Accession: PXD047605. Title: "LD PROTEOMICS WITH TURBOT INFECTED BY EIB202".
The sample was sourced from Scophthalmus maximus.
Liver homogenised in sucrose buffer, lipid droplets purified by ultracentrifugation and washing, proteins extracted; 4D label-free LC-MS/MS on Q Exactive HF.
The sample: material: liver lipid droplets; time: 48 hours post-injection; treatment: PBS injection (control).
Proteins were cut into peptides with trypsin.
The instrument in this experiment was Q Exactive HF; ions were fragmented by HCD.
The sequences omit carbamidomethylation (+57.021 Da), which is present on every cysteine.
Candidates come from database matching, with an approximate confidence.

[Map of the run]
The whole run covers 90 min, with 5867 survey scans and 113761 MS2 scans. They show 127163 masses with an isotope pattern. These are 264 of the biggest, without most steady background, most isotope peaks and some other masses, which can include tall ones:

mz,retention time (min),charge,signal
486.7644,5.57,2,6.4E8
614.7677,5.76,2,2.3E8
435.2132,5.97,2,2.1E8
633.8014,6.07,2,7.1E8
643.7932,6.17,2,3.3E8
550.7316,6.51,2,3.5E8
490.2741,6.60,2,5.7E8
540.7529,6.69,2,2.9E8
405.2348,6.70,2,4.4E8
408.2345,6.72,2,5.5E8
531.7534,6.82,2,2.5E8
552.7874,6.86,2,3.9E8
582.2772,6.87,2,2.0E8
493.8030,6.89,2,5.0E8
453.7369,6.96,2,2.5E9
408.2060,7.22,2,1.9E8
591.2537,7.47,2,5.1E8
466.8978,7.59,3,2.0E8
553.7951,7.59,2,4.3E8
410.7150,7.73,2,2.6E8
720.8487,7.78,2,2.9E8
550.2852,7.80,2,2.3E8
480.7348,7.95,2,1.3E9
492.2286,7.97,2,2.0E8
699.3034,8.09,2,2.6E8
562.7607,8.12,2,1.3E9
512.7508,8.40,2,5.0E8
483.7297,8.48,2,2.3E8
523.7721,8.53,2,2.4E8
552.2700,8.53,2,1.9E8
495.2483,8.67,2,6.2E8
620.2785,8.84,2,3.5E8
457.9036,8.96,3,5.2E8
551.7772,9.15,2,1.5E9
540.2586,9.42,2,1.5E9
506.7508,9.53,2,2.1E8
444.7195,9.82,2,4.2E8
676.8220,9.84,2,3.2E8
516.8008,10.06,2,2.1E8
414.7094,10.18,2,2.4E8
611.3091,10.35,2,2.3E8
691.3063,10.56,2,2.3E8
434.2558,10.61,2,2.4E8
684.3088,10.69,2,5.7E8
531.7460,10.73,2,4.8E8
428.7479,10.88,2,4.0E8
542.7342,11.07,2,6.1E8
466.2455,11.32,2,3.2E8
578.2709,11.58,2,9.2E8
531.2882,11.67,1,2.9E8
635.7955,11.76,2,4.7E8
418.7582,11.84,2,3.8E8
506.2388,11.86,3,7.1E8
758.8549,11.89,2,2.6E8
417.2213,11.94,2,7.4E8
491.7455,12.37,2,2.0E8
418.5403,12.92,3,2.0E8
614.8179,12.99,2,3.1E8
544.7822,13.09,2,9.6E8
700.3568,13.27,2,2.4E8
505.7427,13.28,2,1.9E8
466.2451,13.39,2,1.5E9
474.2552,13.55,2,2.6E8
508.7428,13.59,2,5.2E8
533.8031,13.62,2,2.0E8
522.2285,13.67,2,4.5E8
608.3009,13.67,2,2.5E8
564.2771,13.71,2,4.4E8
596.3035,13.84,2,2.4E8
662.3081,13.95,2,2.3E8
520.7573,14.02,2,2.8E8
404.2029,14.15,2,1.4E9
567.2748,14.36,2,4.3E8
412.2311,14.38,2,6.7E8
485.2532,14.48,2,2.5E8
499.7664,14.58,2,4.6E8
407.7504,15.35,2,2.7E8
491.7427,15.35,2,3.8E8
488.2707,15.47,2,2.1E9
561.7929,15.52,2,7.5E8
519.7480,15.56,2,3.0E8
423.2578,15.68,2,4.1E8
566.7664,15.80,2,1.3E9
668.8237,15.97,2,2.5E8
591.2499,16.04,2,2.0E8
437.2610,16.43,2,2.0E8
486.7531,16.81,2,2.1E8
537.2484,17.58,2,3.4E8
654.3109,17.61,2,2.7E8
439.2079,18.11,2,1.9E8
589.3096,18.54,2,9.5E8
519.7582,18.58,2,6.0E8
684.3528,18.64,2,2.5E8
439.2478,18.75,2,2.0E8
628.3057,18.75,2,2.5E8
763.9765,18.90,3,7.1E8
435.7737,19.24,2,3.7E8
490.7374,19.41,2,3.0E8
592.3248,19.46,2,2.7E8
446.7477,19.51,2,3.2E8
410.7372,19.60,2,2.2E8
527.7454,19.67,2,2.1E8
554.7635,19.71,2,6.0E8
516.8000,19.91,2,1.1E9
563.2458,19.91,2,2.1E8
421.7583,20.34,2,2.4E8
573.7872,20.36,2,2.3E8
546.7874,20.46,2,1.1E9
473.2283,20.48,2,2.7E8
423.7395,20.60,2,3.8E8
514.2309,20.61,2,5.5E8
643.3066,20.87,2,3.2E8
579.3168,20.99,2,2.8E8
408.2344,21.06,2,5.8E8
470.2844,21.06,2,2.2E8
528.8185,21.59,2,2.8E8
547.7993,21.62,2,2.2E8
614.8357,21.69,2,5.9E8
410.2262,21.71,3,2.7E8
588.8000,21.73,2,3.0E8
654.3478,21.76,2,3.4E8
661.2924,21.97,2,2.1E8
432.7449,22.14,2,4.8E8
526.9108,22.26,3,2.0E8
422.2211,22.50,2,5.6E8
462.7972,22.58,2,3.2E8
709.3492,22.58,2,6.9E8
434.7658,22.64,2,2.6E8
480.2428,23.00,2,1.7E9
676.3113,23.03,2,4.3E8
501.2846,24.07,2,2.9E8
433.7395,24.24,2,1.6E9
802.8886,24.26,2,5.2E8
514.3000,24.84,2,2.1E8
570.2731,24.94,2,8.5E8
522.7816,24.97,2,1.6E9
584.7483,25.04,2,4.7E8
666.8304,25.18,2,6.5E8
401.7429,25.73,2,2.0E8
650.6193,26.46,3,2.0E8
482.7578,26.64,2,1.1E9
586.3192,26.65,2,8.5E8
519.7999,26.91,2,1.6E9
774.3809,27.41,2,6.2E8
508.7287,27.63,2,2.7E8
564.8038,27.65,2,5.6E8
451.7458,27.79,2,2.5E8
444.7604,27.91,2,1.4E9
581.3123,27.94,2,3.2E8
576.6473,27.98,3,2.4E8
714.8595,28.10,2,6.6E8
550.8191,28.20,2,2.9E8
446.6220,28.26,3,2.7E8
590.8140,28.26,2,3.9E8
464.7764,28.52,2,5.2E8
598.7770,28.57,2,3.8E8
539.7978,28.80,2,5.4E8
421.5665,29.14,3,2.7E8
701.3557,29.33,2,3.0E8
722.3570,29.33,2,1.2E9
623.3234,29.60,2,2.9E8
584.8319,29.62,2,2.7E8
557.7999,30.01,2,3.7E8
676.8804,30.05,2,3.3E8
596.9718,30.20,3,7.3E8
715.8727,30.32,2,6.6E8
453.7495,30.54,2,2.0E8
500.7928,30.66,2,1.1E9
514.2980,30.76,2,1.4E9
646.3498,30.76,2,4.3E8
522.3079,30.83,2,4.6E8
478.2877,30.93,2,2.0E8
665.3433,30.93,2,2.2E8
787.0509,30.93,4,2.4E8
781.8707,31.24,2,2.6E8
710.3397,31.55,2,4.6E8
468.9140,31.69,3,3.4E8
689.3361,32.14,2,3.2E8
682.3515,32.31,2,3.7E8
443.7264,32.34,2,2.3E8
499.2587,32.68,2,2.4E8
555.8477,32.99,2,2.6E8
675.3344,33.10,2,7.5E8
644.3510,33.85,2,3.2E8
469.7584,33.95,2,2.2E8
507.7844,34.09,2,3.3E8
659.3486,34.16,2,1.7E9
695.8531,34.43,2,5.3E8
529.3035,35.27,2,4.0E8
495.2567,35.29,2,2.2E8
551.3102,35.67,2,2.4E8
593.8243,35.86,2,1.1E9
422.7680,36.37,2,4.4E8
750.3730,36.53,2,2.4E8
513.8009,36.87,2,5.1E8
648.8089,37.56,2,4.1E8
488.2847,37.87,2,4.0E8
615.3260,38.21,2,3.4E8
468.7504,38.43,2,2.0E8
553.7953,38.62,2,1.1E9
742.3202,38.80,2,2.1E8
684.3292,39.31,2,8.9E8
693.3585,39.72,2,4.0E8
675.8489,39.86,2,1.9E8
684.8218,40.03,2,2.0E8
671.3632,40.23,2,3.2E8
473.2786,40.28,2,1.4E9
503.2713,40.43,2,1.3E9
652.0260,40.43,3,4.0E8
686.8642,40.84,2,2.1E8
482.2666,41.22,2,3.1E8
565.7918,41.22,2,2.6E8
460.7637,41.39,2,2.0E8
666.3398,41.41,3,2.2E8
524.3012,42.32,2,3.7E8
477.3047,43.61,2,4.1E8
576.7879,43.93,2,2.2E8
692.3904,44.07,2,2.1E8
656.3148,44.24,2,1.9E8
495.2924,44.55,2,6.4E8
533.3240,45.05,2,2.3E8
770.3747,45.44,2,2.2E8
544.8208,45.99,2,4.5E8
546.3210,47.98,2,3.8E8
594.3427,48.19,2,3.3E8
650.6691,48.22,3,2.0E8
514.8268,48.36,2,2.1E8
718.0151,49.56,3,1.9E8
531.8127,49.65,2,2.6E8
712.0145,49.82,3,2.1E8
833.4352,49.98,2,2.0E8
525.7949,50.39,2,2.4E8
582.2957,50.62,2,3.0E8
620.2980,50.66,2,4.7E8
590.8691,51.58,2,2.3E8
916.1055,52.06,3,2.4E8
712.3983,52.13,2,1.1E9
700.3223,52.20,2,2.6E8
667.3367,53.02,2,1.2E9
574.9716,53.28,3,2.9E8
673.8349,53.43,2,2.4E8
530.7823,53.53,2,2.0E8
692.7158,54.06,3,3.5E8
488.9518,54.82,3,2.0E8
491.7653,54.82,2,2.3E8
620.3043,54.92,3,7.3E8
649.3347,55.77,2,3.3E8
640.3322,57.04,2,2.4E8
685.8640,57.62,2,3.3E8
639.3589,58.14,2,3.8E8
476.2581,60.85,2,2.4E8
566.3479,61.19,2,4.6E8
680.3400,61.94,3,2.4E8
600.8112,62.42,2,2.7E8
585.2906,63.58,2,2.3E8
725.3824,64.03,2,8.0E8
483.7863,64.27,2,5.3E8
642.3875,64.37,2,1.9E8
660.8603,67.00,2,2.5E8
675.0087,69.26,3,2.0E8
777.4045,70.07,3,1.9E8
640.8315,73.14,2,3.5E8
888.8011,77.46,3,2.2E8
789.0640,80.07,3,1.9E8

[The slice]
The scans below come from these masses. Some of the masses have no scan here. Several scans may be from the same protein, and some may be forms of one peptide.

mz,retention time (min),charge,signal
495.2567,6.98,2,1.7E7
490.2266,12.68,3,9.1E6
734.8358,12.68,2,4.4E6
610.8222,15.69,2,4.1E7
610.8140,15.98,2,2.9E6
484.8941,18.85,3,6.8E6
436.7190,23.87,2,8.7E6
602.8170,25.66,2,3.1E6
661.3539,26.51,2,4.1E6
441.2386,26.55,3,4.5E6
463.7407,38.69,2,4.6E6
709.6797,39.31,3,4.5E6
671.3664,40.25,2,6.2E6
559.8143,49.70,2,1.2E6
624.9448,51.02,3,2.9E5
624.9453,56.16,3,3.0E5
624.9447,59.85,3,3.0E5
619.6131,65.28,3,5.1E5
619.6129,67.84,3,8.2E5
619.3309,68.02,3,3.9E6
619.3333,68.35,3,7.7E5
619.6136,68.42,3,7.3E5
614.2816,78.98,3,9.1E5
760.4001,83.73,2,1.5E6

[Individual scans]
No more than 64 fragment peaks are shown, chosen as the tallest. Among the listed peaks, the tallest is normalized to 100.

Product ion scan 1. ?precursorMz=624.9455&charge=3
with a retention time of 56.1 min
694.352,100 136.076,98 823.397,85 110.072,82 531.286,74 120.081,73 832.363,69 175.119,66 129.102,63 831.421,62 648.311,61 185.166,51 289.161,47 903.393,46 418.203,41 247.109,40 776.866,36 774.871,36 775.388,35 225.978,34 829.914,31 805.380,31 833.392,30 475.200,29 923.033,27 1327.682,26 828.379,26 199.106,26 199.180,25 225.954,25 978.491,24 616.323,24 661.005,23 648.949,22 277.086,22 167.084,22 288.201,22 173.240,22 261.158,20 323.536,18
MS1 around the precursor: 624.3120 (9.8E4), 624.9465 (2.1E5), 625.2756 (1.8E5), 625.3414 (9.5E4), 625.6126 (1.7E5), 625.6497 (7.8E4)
Leading candidate: M(ox)PVMLDEAM(ox)EYLENR, probability 60% / MPVM(ox)LDEAM(ox)EYLENR, probability 35%
Protein: Dolichyl-phosphate beta-glucosyltransferase (F2P81_009034, A0A6A4T3F1)
Assigned peaks under the best match:
  136.076 imm Y
  175.119 y1
  277.086 M(ox)E internal
  289.161 y2
  418.203 y3
  475.200 b4
  531.286 y4
  694.352 y5
  805.380 y6-H2O
  823.397 y6
  832.363 b7
  903.393 b8

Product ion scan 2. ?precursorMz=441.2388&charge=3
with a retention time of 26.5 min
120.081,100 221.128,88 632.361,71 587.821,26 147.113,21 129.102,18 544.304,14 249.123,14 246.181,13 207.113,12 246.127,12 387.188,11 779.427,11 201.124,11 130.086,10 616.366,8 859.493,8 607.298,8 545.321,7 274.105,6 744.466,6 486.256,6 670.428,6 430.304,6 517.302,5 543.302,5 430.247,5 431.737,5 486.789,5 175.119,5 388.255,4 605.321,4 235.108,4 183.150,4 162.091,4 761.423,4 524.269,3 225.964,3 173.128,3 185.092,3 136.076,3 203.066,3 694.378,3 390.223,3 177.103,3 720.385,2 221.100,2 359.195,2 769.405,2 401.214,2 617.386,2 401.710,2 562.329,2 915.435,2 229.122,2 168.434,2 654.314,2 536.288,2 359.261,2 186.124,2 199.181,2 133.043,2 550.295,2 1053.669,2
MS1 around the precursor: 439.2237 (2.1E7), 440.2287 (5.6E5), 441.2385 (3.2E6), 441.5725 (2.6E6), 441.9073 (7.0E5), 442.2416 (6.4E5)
Leading candidate: FSDIDKVEAGLK, probability 99%
Protein: Dolichyl-phosphate beta-glucosyltransferase (F2P81_009034, A0A6A4T3F1)
Assigned peaks:
  120.081 imm F
  129.102 y1-H2O
  130.086 y1-NH3
  147.113 y1
  207.113 a2
  235.108 b2
  388.255 y4
  430.247 y8²⁺
  486.789 y9²⁺
  517.302 y5
  544.304 y10²⁺
  587.821 y11²⁺
  616.366 y6
  744.466 y7
  859.493 y8

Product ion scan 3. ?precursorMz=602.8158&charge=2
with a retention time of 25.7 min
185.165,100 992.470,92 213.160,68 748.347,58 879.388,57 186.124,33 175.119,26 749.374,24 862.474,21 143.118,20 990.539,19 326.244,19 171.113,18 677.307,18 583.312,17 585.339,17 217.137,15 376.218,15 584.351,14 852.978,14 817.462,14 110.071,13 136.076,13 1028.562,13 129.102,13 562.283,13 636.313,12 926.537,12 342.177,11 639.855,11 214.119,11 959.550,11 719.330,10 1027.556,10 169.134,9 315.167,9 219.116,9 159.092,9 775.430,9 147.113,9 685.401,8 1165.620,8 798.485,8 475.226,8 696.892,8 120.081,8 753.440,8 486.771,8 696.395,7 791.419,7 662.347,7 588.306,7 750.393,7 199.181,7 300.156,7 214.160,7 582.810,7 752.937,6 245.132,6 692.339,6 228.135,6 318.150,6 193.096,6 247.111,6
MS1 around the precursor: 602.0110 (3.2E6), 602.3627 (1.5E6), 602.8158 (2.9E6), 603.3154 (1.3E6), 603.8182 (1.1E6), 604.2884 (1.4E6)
Leading candidate: VILMADADGATK, probability 99%
Protein: Dolichyl-phosphate beta-glucosyltransferase (F2P81_009034, A0A6A4T3F1)
Assigned peaks:
  129.102 y1-H2O
  147.113 y1
  185.165 a2
  213.160 b2
  217.137 LM-CO internal
  245.132 LM internal
  326.244 b3
  376.218 y4
  562.283 y6
  677.307 y7
  748.347 y8
  879.388 y9
  992.470 y10

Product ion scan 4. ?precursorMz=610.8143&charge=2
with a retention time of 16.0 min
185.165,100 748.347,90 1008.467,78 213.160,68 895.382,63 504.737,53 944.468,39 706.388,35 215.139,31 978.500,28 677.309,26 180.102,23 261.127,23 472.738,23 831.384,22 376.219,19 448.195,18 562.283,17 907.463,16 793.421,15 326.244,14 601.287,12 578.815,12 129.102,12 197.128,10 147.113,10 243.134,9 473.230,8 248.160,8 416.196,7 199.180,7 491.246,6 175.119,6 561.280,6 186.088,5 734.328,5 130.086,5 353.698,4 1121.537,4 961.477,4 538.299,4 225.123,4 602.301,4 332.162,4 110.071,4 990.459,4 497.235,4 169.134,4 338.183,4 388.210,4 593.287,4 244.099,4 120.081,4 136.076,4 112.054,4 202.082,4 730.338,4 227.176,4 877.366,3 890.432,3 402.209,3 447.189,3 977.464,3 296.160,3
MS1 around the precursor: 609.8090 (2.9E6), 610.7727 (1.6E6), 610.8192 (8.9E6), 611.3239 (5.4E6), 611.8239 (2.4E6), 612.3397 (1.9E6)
Compared with scan 3, this peptide measures about 16.00 Da heavier. Recurring here: scan 3's b2, b3, y1, y4, y6, y7 and y8. Moved by the same mass: scan 3's y9 to 895.382, y10 to 1008.467.
Leading candidate: VILM(ox)ADADGATK, probability 99%
Protein: Dolichyl-phosphate beta-glucosyltransferase (F2P81_009034, A0A6A4T3F1)
Assigned peaks:
  129.102 y1-H2O
  130.086 y1-NH3
  147.113 y1
  185.165 a2
  199.180 IL-CO internal
  213.160 b2
  227.176 IL internal
  248.160 y2
  261.127 LM(ox) internal
  326.244 b3
  332.162 LM(ox)A internal
  376.219 y4
  416.196 y9-CH4SO²⁺
  447.189 LM(ox)AD internal
  448.195 y9²⁺
  472.738 y10-CH4SO²⁺
  491.246 y5
  504.737 y10²⁺
  561.280 y11²⁺
  562.283 y6
  578.815 precursor-CH4SO²⁺
  602.301 precursor-NH3²⁺
  677.309 y7
  730.338 y8-H2O
  748.347 y8
  831.384 y9-CH4SO
  877.366 y9-H2O
  895.382 y9
  944.468 y10-CH4SO
  990.459 y10-H2O
  1008.467 y10

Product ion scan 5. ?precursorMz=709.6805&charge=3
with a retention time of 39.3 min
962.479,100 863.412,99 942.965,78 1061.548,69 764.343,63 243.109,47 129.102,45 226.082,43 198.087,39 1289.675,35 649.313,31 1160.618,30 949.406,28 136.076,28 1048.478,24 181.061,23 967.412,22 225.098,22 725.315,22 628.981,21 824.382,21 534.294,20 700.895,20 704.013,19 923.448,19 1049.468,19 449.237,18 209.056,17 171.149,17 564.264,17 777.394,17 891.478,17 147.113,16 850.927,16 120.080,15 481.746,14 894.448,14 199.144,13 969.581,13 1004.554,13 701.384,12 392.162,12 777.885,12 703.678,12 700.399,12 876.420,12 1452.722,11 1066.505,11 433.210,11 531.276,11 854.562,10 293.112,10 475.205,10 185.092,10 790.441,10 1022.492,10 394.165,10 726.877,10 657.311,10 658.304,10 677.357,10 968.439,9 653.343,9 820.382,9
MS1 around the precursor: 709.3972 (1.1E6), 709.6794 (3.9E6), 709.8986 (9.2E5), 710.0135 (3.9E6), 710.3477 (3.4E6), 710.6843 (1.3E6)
Leading candidate: QNPSFTYEVVVVDDGSKDK, probability 99%
Protein: Dolichyl-phosphate beta-glucosyltransferase (F2P81_009034, A0A6A4T3F1)
Assigned peaks:
  120.080 imm F
  129.102 y1-H2O
  136.076 imm Y
  147.113 y1
  171.149 VV-CO internal
  185.092 PS internal
  199.144 VV internal
  225.098 b2-H2O
  226.082 b2-NH3
  243.109 b2
  293.112 YE internal
  433.210 PSFT internal
  481.746 y9²⁺
  531.276 y10²⁺
  534.294 y5
  628.981 y17³⁺
  649.313 y6
  657.311 b6-H2O
  703.678 precursor-H2O³⁺
  704.013 precursor-NH3³⁺
  725.315 PSFTYE internal
  726.877 y13²⁺
  764.343 y7
  777.394 y14²⁺
  850.927 y15²⁺
  863.412 y8
  894.448 y16²⁺
  942.965 y17²⁺
  949.406 b8-H2O
  962.479 y9
  967.412 b8
  1048.478 b9-H2O
  1049.468 b9-NH3
  1061.548 y10
  1066.505 b9
  1160.618 y11
  1289.675 y12
  1452.722 y13

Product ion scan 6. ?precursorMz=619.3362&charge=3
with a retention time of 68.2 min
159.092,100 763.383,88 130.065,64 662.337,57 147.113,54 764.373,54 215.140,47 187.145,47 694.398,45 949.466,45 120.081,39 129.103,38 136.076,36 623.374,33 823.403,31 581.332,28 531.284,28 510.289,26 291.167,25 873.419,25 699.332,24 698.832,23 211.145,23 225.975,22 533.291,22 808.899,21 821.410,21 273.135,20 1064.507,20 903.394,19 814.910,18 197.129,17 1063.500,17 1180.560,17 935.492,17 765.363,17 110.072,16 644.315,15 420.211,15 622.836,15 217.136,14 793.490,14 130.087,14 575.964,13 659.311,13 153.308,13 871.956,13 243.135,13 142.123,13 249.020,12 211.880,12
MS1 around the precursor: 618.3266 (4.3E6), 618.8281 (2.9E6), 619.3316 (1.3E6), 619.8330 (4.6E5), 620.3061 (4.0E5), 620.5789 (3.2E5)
Leading candidate: IPIAEVAVNWTEIEGSK, probability 90%
Protein: Dolichyl-phosphate beta-glucosyltransferase (F2P81_009034, A0A6A4T3F1)
Assigned peaks:
  129.103 y1-H2O
  130.087 y1-NH3
  147.113 y1
  159.092 imm W
  211.145 b2
  291.167 y3
  420.211 y4
  533.291 y5
  581.332 PIAEVA internal
  623.374 b6
  644.315 y6-H2O
  662.337 y6
  763.383 y7
  793.490 b8
  814.910 y15-NH3²⁺
  871.956 y16²⁺
  949.466 y8
  1063.500 y9
  1064.507 y9 iso1

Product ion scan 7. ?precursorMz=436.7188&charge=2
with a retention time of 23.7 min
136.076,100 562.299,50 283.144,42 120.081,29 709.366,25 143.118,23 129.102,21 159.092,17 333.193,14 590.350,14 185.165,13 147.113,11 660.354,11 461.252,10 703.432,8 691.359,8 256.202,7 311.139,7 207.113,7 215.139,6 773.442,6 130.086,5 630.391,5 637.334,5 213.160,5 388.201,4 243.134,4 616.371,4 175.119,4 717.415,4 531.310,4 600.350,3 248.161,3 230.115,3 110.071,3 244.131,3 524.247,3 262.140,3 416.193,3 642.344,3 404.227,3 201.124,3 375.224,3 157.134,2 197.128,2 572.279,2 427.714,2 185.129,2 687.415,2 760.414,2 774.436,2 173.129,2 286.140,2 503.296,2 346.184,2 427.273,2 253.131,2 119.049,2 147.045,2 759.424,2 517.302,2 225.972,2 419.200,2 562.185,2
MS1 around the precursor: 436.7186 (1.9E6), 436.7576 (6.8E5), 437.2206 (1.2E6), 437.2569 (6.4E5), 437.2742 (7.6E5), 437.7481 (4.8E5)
Leading candidate: YFTGAWK, probability 99%
Protein: Dolichyl-phosphate beta-glucosyltransferase (F2P81_009034, A0A6A4T3F1)
Assigned peaks:
  120.081 imm F
  129.102 y1-H2O
  130.086 y1-NH3
  136.076 imm Y
  147.113 y1
  159.092 imm W
  230.115 TGA internal
  283.144 a2
  311.139 b2
  333.193 y2
  346.184 y6-H2O²⁺
  404.227 y3
  416.193 TGAW internal
  427.714 precursor-H2O²⁺
  461.252 y4
  562.299 y5
  691.359 y6-H2O
  709.366 y6
Likely interfering peptide: VLEGVLDK/2 at m/z 436.76, with b2 213.160, y2 262.140, y3 375.224, y5 531.310, y6 660.354, y7 773.442

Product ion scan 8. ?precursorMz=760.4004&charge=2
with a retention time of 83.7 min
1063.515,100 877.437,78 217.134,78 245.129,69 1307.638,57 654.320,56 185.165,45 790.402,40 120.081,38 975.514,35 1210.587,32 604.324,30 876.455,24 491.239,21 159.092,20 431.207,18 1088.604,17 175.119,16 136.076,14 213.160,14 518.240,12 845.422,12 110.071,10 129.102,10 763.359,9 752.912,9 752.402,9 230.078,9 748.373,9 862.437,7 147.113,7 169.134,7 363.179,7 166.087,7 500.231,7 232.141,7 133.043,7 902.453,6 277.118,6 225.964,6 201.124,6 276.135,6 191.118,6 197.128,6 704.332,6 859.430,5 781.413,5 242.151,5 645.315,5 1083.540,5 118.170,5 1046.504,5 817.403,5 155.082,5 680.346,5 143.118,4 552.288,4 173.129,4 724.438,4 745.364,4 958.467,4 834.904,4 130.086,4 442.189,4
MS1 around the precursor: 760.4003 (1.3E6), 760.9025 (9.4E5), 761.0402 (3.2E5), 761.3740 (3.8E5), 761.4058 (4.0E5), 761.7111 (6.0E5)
Leading candidate: LVPFWSWLQMGR, probability 99%
Protein: Dolichyl-phosphate beta-glucosyltransferase (F2P81_009034, A0A6A4T3F1)
Assigned peaks:
  120.081 imm F
  159.092 imm W
  169.134 VP-CO internal
  175.119 y1
  185.165 a2
  197.128 VP internal
  213.160 b2
  217.134 PF-CO internal
  232.141 y2
  242.151 LQ internal
  245.129 PF internal
  363.179 y3
  431.207 PFW internal
  491.239 y4
  518.240 PFWS internal
  604.324 y5
  645.315 y10-H2O²⁺
  654.320 y10²⁺
  790.402 y6
  817.403 PFWSWL internal
  859.430 y7-H2O
  877.437 y7
  1063.515 y8
  1210.587 y9
  1307.638 y10

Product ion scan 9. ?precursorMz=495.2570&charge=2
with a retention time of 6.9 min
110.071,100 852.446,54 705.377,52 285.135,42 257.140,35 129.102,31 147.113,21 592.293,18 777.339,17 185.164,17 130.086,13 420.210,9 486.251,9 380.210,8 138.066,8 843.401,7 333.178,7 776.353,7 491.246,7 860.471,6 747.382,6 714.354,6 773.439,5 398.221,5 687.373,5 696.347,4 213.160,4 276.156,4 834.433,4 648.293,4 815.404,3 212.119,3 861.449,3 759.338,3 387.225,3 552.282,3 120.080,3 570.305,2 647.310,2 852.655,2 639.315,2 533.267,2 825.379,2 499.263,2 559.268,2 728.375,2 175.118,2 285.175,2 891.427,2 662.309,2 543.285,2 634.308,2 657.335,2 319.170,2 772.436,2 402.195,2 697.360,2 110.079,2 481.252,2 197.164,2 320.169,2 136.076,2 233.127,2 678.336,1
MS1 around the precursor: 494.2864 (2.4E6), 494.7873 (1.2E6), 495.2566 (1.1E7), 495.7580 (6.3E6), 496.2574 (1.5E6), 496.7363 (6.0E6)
Leading candidate: HFLTASGEK, probability 99%
Protein: Dolichyl-phosphate beta-glucosyltransferase (F2P81_009034, A0A6A4T3F1)
Assigned peaks:
  110.071 imm H
  120.080 imm F
  129.102 y1-H2O
  130.086 y1-NH3
  147.113 y1
  257.140 a2
  276.156 y2
  285.135 b2
  320.169 b6-H2O²⁺
  333.178 y3
  380.210 b3-H2O
  398.221 b3
  402.195 y4-H2O
  420.210 y4
  481.252 b4-H2O
  486.251 precursor-H2O²⁺
  491.246 y5
  499.263 b4
  570.305 b5
  592.293 y6
  657.335 b6
  687.373 y7-H2O
  696.347 b7-H2O
  705.377 y7
  714.354 b7
  815.404 a8
  834.433 y8-H2O
  843.401 b8
  852.446 y8
Likely interfering peptide: VIENDVSGR/2 at m/z 494.76, with y1 175.118, b2 213.160, y3 319.170, y5 533.267, y6 647.310, y7 776.353

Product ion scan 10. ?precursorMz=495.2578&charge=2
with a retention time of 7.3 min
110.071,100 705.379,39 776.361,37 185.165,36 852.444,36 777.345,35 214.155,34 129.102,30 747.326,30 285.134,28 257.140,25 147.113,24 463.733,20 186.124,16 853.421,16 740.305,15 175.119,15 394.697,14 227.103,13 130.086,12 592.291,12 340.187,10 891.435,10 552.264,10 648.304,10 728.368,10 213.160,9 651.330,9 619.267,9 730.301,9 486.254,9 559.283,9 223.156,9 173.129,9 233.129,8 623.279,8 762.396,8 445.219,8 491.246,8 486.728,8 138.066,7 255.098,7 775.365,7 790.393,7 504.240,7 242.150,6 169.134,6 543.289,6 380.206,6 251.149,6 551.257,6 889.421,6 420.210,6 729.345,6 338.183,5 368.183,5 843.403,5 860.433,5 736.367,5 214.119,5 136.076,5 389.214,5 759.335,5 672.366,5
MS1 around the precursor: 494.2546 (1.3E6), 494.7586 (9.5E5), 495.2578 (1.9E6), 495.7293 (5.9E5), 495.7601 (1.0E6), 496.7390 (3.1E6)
Same precursor as scan 9 and at about the same time. Recurring here: scan 9's b2, b8, y1, y4, y5, y6, y7 and y8.
Leading candidate: HFLTASGEK, probability 99%
Protein: Dolichyl-phosphate beta-glucosyltransferase (F2P81_009034, A0A6A4T3F1)
Assigned peaks:
  110.071 imm H
  129.102 y1-H2O
  130.086 y1-NH3
  147.113 y1
  257.140 a2
  285.134 b2
  380.206 b3-H2O
  420.210 y4
  486.254 precursor-H2O²⁺
  491.246 y5
  592.291 y6
  705.379 y7
  843.403 b8
  852.444 y8

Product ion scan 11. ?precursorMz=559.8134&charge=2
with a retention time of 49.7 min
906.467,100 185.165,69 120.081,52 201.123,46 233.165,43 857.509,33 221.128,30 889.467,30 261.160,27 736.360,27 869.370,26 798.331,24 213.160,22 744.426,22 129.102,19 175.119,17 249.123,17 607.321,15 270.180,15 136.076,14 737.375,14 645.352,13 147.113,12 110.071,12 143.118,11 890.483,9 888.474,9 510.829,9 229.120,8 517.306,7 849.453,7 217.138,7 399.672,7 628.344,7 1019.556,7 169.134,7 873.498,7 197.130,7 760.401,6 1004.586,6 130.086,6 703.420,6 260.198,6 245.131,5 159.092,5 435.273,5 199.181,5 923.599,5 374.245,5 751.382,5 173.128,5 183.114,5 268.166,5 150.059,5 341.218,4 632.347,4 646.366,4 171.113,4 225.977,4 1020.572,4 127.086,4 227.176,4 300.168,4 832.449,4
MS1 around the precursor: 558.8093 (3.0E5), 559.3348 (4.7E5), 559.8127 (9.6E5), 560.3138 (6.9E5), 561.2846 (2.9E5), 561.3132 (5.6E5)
Leading candidate: VIGLEGDFIR, probability 99%
Protein: Mitochondrial inner membrane protease subunit (IMMP2L, A0A8D2ZEX3)
Assigned peaks:
  120.081 imm F
  175.119 y1
  185.165 a2
  213.160 b2
  270.180 b3
  435.273 y3
  607.321 y5
  736.360 y6
  849.453 y7
  888.474 y8-H2O
  906.467 y8
  1019.556 y9

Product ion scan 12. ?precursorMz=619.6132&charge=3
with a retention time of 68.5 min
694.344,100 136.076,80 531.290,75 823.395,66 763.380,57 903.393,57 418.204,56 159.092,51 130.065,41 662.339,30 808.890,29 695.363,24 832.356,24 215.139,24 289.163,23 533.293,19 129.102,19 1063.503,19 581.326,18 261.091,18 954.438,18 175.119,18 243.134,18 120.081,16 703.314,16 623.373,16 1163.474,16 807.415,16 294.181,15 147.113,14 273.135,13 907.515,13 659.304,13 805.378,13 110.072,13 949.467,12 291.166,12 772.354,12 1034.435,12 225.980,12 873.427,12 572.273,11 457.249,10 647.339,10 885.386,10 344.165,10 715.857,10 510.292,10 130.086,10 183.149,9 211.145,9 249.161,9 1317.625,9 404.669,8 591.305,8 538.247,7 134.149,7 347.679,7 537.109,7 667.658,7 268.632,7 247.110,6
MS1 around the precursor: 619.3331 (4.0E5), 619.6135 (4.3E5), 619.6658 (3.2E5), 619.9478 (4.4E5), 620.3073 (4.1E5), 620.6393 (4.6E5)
Leading candidate: M(ox)PVMLDEAMEYLENR, probability 90% / MPVM(ox)LDEAMEYLENR, probability 5%
Protein: Dolichyl-phosphate beta-glucosyltransferase (F2P81_009034, A0A6A4T3F1)
Assigned peaks under the best match:
  136.076 imm Y
  175.119 y1
  215.139 LE-CO internal
  243.134 LE internal
  261.091 ME internal
  289.163 y2
  344.165 b3
  347.679 y5²⁺
  418.204 y3
  531.290 y4
  538.247 y13³⁺
  703.314 b6
  805.378 y6-H2O
  823.395 y6
  832.356 b7
  885.386 b8-H2O
  903.393 b8
  954.438 y7
  1034.435 b9
  1163.474 b10
Likely interfering peptide: IPIAEVAVNWTEIEGSK/3 at m/z 619.34, with y1 147.113, b2 211.145, y3 291.166, y5 533.293, b6 623.373, y6 662.339, y7 763.380, y8 949.467, y9 1063.503

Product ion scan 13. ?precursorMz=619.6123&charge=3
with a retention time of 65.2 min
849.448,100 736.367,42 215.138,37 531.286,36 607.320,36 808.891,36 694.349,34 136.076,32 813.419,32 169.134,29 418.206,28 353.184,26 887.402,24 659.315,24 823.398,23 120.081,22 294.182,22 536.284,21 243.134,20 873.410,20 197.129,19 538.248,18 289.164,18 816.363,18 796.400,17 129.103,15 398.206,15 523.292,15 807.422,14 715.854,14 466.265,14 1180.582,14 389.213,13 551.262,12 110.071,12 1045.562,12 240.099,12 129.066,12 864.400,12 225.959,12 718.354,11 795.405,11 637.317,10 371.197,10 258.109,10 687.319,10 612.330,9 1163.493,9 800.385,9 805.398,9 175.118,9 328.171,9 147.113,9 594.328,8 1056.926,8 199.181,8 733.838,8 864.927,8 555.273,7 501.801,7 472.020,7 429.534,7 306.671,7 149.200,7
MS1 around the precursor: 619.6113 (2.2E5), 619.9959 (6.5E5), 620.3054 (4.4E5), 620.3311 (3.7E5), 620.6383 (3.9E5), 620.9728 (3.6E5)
Same precursor as scan 12, but 3 min earlier. A modification may sit on another residue here, which would move the fragments between the two sites. Shared peaks include that scan's b10, y1, y2, y3, y4 and y6.
Leading candidate: MPVMLDEAM(ox)EYLENR, probability 99%
Protein: Dolichyl-phosphate beta-glucosyltransferase (F2P81_009034, A0A6A4T3F1)
Assigned peaks:
  136.076 imm Y
  175.118 y1
  289.164 y2
  328.171 b3
  418.206 y3
  531.286 y4
  687.319 b6
  694.349 y5
  805.398 y6-H2O
  816.363 b7
  823.398 y6
  887.402 b8
  1163.493 b10
Likely interfering peptide: EQLLQSNPVLEAFGNAK/3 at m/z 619.99, with y1 147.113, b2 258.109, y4 389.213, y5 536.284, y6 607.320, y7 736.367, y8 849.448, y10 1045.562

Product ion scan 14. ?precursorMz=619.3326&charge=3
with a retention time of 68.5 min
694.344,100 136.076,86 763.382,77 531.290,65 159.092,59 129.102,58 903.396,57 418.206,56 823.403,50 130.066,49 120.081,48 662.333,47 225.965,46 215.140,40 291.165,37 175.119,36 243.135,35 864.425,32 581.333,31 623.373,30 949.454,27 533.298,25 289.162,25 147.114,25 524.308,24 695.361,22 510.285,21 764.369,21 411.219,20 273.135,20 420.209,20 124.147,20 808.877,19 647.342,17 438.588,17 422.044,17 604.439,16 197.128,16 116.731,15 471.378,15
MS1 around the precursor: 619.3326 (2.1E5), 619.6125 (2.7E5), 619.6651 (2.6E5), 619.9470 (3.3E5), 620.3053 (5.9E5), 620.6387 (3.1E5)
Same precursor as scan 6 and at about the same time. The peaks in common include that scan's b6, y1, y3, y4, y5, y6, y7 and y8.
Leading candidate: IPIAEVAVNWTEIEGSK, probability 99%
Protein: Dolichyl-phosphate beta-glucosyltransferase (F2P81_009034, A0A6A4T3F1)
Assigned peaks:
  129.102 y1-H2O
  147.114 y1
  159.092 imm W
  291.165 y3
  420.209 y4
  524.308 b5
  533.298 y5
  623.373 b6
  662.333 y6
  763.382 y7
  949.454 y8

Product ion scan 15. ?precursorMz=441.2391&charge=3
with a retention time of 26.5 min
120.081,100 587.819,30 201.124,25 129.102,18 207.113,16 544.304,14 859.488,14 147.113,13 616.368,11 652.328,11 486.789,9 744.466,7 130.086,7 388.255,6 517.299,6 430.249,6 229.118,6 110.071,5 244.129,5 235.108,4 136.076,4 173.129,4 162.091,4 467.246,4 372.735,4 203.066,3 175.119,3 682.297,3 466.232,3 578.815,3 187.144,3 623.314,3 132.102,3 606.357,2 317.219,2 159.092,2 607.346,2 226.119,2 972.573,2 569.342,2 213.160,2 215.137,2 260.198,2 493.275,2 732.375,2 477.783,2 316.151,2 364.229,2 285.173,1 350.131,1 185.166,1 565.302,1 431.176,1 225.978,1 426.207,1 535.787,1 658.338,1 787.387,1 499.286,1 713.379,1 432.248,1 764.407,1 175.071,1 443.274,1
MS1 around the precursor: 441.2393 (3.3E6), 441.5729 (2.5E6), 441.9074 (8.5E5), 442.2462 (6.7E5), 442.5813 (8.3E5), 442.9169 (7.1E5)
Same precursor as scan 2 and at about the same time. The peaks in common include scan 2's y5, y6, y7, y8, y8²⁺, y9²⁺, y10²⁺ and y11²⁺.
Leading candidate: FSDIDKVEAGLK, probability 99%
Protein: Dolichyl-phosphate beta-glucosyltransferase (F2P81_009034, A0A6A4T3F1)
Assigned peaks:
  120.081 imm F
  129.102 y1-H2O
  130.086 y1-NH3
  147.113 y1
  175.071 SD-CO internal
  203.066 SD internal
  207.113 a2
  235.108 b2
  244.129 DK internal
  260.198 y2
  317.219 y3
  350.131 b3
  372.735 y7²⁺
  388.255 y4
  430.249 y8²⁺
  431.176 SDID internal
  477.783 y9-H2O²⁺
  486.789 y9²⁺
  499.286 y5-H2O
  517.299 y5
  535.787 y10-NH3²⁺
  544.304 y10²⁺
  578.815 y11-H2O²⁺
  587.819 y11²⁺
  616.368 y6
  744.466 y7
  859.488 y8
  972.573 y9
Likely interfering peptide: DISVGFDK/2 at m/z 440.72, with b2 229.118, b3 316.151, y4 466.232, y5 565.302, y6 652.328

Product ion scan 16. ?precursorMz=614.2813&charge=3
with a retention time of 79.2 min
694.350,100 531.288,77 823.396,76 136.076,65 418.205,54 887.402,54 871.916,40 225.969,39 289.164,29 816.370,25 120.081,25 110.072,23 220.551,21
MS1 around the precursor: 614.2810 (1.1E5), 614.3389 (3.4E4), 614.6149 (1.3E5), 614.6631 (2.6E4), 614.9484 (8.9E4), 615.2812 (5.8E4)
Against scan 13, the neutral mass is about 15.99 Da lighter. Shared peaks include that scan's b7, b8, y2, y3, y4, y5 and y6.
Leading candidate: MPVMLDEAMEYLENR, probability 99%
Protein: Dolichyl-phosphate beta-glucosyltransferase (F2P81_009034, A0A6A4T3F1)
Assigned peaks:
  136.076 imm Y
  289.164 y2
  418.205 y3
  531.288 y4
  694.350 y5
  816.370 b7
  823.396 y6
  887.402 b8

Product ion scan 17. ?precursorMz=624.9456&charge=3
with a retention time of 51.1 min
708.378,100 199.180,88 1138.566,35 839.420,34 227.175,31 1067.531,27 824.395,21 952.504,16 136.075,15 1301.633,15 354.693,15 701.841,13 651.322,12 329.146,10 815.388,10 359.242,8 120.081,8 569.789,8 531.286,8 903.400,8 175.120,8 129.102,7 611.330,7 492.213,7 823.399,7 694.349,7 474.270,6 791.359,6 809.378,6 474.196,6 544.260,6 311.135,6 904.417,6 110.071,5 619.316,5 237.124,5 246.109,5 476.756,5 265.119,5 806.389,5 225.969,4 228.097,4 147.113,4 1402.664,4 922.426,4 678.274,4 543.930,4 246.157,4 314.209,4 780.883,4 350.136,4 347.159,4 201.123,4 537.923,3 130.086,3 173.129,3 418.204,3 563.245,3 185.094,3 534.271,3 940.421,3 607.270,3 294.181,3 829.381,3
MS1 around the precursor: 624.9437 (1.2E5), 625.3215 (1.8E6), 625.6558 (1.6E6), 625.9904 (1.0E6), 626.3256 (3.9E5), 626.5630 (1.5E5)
Compared with scan 12, this peptide measures about 16.00 Da heavier. Recurring here: scan 12's b8, y1, y3, y4 and y6.
Leading candidate: MPVM(ox)LDEAM(ox)EYLENR, probability 50% / M(ox)PVMLDEAM(ox)EYLENR, probability 40%
Protein: Dolichyl-phosphate beta-glucosyltransferase (F2P81_009034, A0A6A4T3F1)
Assigned peaks under the best match:
  136.075 imm Y
  175.120 y1
  418.204 y3
  531.286 y4
  694.349 y5
  823.399 y6
  903.400 b8

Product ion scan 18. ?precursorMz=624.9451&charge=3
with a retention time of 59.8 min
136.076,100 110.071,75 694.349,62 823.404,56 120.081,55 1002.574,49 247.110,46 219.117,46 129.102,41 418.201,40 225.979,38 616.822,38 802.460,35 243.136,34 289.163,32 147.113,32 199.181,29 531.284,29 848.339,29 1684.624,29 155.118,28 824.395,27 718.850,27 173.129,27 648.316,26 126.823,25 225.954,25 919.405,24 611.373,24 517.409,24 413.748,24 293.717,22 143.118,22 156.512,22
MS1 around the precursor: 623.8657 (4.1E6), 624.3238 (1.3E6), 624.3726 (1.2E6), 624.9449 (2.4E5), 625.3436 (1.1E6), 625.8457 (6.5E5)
Leading candidate: MPVM(ox)LDEAM(ox)EYLENR, probability 35% / M(ox)PVM(ox)LDEAMEYLENR, probability 30% / M(ox)PVMLDEAM(ox)EYLENR, probability 25%
Protein: Dolichyl-phosphate beta-glucosyltransferase (F2P81_009034, A0A6A4T3F1)
Assigned peaks under the best match:
  136.076 imm Y
  289.163 y2
  418.201 y3
  531.284 y4
  694.349 y5
  823.404 y6

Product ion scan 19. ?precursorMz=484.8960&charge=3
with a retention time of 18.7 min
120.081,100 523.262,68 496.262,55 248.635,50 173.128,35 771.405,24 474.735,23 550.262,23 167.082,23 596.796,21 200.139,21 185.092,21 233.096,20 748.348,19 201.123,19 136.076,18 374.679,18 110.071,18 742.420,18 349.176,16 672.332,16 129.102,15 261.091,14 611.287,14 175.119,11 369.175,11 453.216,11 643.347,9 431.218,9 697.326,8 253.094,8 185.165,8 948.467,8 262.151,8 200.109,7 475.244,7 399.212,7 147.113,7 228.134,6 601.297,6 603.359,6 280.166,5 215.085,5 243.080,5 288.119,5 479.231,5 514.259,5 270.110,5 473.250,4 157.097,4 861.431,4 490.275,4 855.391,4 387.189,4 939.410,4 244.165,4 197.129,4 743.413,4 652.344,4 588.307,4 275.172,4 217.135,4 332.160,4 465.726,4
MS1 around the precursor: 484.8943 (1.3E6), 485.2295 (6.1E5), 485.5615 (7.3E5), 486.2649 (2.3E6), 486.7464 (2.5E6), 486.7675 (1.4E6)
Leading candidate: EMFPSLHDPHSR, probability 99%
Protein: Dolichyl-phosphate beta-glucosyltransferase (F2P81_009034, A0A6A4T3F1)
Assigned peaks:
  110.071 imm H
  120.081 imm F
  157.097 PS-CO internal
  167.082 PS-H2O internal
  173.128 SL-CO internal
  175.119 y1
  185.092 PS internal
  200.109 y3²⁺
  201.123 SL internal
  233.096 a2
  243.080 b2-H2O
  248.635 y4²⁺
  253.094 HD internal
  261.091 b2
  262.151 y2
  332.160 FPS internal
  349.176 y9³⁺
  374.679 y6²⁺
  399.212 y3
  431.218 y7²⁺
  465.726 y8-H2O²⁺
  474.735 y8²⁺
  479.231 y4-NH3
  496.262 y4
  514.259 y9-H2O²⁺
  523.262 y9²⁺
  550.262 PSLHD internal
  596.796 y10²⁺
  611.287 y5
  748.348 y6
  861.431 y7
  939.410 b8-H2O
  948.467 y8

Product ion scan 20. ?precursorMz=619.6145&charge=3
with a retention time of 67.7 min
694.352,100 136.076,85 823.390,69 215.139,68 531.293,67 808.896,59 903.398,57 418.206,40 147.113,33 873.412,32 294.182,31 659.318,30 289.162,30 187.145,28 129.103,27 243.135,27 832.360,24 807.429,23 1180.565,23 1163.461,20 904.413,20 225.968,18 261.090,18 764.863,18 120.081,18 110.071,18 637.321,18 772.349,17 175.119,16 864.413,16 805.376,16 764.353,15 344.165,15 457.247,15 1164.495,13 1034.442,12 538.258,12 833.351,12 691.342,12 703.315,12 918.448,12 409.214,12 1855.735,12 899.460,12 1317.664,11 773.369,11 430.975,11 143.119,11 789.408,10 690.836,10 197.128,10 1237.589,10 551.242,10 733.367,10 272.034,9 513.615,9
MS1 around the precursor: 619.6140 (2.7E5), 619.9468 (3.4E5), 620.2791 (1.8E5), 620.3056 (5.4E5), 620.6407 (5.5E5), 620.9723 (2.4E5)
The same precursor as scan 12. Recurring here: that scan's b7, b8, b9, y1, y2, y3, y4 and y6.
Leading candidate: M(ox)PVMLDEAMEYLENR, probability 95%
Protein: Dolichyl-phosphate beta-glucosyltransferase (F2P81_009034, A0A6A4T3F1)
Assigned peaks:
  136.076 imm Y
  175.119 y1
  197.128 PV internal
  215.139 LE-CO internal
  243.135 LE internal
  261.090 ME internal
  289.162 y2
  344.165 b3
  418.206 y3
  531.293 y4
  694.352 y5
  703.315 b6
  805.376 y6-H2O
  823.390 y6
  832.360 b7
  903.398 b8
  1034.442 b9

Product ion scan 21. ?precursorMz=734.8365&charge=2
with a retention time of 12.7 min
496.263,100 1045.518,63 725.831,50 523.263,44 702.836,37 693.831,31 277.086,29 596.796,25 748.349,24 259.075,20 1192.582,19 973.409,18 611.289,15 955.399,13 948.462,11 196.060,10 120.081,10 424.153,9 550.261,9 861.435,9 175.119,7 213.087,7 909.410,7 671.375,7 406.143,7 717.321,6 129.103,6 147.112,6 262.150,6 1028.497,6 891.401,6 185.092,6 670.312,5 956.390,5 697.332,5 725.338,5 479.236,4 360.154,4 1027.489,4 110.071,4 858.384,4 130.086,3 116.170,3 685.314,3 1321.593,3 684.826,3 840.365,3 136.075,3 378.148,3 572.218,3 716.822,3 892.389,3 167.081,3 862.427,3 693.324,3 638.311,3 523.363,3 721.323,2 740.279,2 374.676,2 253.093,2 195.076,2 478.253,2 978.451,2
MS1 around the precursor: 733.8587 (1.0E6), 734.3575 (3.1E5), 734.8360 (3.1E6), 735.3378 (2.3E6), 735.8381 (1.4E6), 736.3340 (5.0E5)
Relative to scan 19, this peptide measures about 15.99 Da heavier. Recurring here: scan 19's y4, y5, y6, y6²⁺, y7, y8, y9²⁺ and y10²⁺. Moved by the same mass: that scan's b2 to 277.086.
Leading candidate: EM(ox)FPSLHDPHSR, probability 99%
Protein: Dolichyl-phosphate beta-glucosyltransferase (F2P81_009034, A0A6A4T3F1)
Assigned peaks:
  110.071 imm H
  120.081 imm F
  167.081 PS-H2O internal
  175.119 y1
  185.092 PS internal
  213.087 b2-CH4SO
  253.093 HD internal
  259.075 b2-H2O
  262.150 y2
  277.086 b2
  360.154 b3-CH4SO
  374.676 y6²⁺
  406.143 b3-H2O
  424.153 b3
  478.253 y4-H2O
  479.236 y4-NH3
  496.263 y4
  523.263 y9²⁺
  550.261 PSLHD internal
  596.796 y10²⁺
  611.289 y5
  638.311 y11-CH4SO²⁺
  670.312 y11²⁺
  693.324 a6
  702.836 precursor-CH4SO²⁺
  721.323 b6
  725.831 precursor-H2O²⁺
  748.349 y6
  840.365 b7-H2O
  858.384 b7
  861.435 y7
  909.410 b8-CH4SO
  948.462 y8
  955.399 b8-H2O
  973.409 b8
  1028.497 y9-NH3
  1045.518 y9
  1192.582 y10

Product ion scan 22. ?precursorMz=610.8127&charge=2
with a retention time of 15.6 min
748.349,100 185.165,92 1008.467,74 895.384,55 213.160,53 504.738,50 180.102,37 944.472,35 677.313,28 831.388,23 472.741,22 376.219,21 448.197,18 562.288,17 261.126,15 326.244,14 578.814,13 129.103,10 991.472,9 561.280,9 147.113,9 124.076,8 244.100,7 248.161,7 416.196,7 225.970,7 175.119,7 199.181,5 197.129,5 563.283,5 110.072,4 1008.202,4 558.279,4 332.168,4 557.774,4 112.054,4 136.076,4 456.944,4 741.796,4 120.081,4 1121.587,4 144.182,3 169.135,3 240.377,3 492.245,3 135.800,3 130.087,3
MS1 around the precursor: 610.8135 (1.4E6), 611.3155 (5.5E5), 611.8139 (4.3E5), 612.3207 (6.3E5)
Same precursor as scan 4 and at about the same time. Recurring here: that scan's y6, y7, y8, y9, y9²⁺, y10, y10²⁺ and y11²⁺.
Leading candidate: VILM(ox)ADADGATK, probability 99%
Protein: Dolichyl-phosphate beta-glucosyltransferase (F2P81_009034, A0A6A4T3F1)
Assigned peaks:
  129.103 y1-H2O
  130.087 y1-NH3
  147.113 y1
  185.165 a2
  213.160 b2
  248.161 y2
  261.126 LM(ox) internal
  326.244 b3
  376.219 y4
  416.196 y9-CH4SO²⁺
  448.197 y9²⁺
  472.741 y10-CH4SO²⁺
  504.738 y10²⁺
  561.280 y11²⁺
  562.288 y6
  578.814 precursor-CH4SO²⁺
  677.313 y7
  748.349 y8
  831.388 y9-CH4SO
  895.384 y9
  944.472 y10-CH4SO
  1008.467 y10

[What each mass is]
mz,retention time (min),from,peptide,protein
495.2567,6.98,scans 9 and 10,HFLTASGEK,Dolichyl-phosphate beta-glucosyltransferase (A0A6A4T3F1)
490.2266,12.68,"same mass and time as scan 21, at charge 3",EM(ox)FPSLHDPHSR,Dolichyl-phosphate beta-glucosyltransferase (A0A6A4T3F1)
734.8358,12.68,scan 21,EM(ox)FPSLHDPHSR,Dolichyl-phosphate beta-glucosyltransferase (A0A6A4T3F1)
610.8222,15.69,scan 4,VILM(ox)ADADGATK,Dolichyl-phosphate beta-glucosyltransferase (A0A6A4T3F1)
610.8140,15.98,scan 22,VILM(ox)ADADGATK,Dolichyl-phosphate beta-glucosyltransferase (A0A6A4T3F1)
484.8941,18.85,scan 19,EMFPSLHDPHSR,Dolichyl-phosphate beta-glucosyltransferase (A0A6A4T3F1)
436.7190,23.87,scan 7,YFTGAWK,Dolichyl-phosphate beta-glucosyltransferase (A0A6A4T3F1)
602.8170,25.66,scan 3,VILMADADGATK,Dolichyl-phosphate beta-glucosyltransferase (A0A6A4T3F1)
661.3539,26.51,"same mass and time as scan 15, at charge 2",FSDIDKVEAGLK,Dolichyl-phosphate beta-glucosyltransferase (A0A6A4T3F1)
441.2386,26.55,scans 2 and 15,FSDIDKVEAGLK,Dolichyl-phosphate beta-glucosyltransferase (A0A6A4T3F1)
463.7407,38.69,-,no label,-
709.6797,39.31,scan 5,QNPSFTYEVVVVDDGSKDK,Dolichyl-phosphate beta-glucosyltransferase (A0A6A4T3F1)
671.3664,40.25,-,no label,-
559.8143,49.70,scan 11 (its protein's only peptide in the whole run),VIGLEGDFIR,IMMP2L (rests on one peptide)
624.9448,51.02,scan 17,MPVM(ox)LDEAM(ox)EYLENR (site uncertain),Dolichyl-phosphate beta-glucosyltransferase (A0A6A4T3F1)
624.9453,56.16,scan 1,M(ox)PVMLDEAM(ox)EYLENR (site uncertain),Dolichyl-phosphate beta-glucosyltransferase (A0A6A4T3F1)
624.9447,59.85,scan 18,MPVM(ox)LDEAM(ox)EYLENR (site uncertain),Dolichyl-phosphate beta-glucosyltransferase (A0A6A4T3F1)
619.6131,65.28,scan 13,MPVMLDEAM(ox)EYLENR,Dolichyl-phosphate beta-glucosyltransferase (A0A6A4T3F1)
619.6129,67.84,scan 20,M(ox)PVMLDEAMEYLENR,Dolichyl-phosphate beta-glucosyltransferase (A0A6A4T3F1)
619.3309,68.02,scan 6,IPIAEVAVNWTEIEGSK,Dolichyl-phosphate beta-glucosyltransferase (A0A6A4T3F1)
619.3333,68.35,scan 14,IPIAEVAVNWTEIEGSK,Dolichyl-phosphate beta-glucosyltransferase (A0A6A4T3F1)
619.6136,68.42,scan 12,M(ox)PVMLDEAMEYLENR (site uncertain),Dolichyl-phosphate beta-glucosyltransferase (A0A6A4T3F1)
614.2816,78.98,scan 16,MPVMLDEAMEYLENR,Dolichyl-phosphate beta-glucosyltransferase (A0A6A4T3F1)
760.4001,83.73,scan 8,LVPFWSWLQMGR,Dolichyl-phosphate beta-glucosyltransferase (A0A6A4T3F1)

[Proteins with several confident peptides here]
- Scans 1, 2, 3, 4, 5, 6, 7, 8, 9, 10, 12, 13, 14, 15, 16, 17, 18, 19, 20, 21 and 22: 9 peptides of Dolichyl-phosphate beta-glucosyltransferase (F2P81_009034, A0A6A4T3F1). These scans cover residues 47-67, 82-96, 99-117, 160-183, 275-303 and 312-318 of its 326 residues.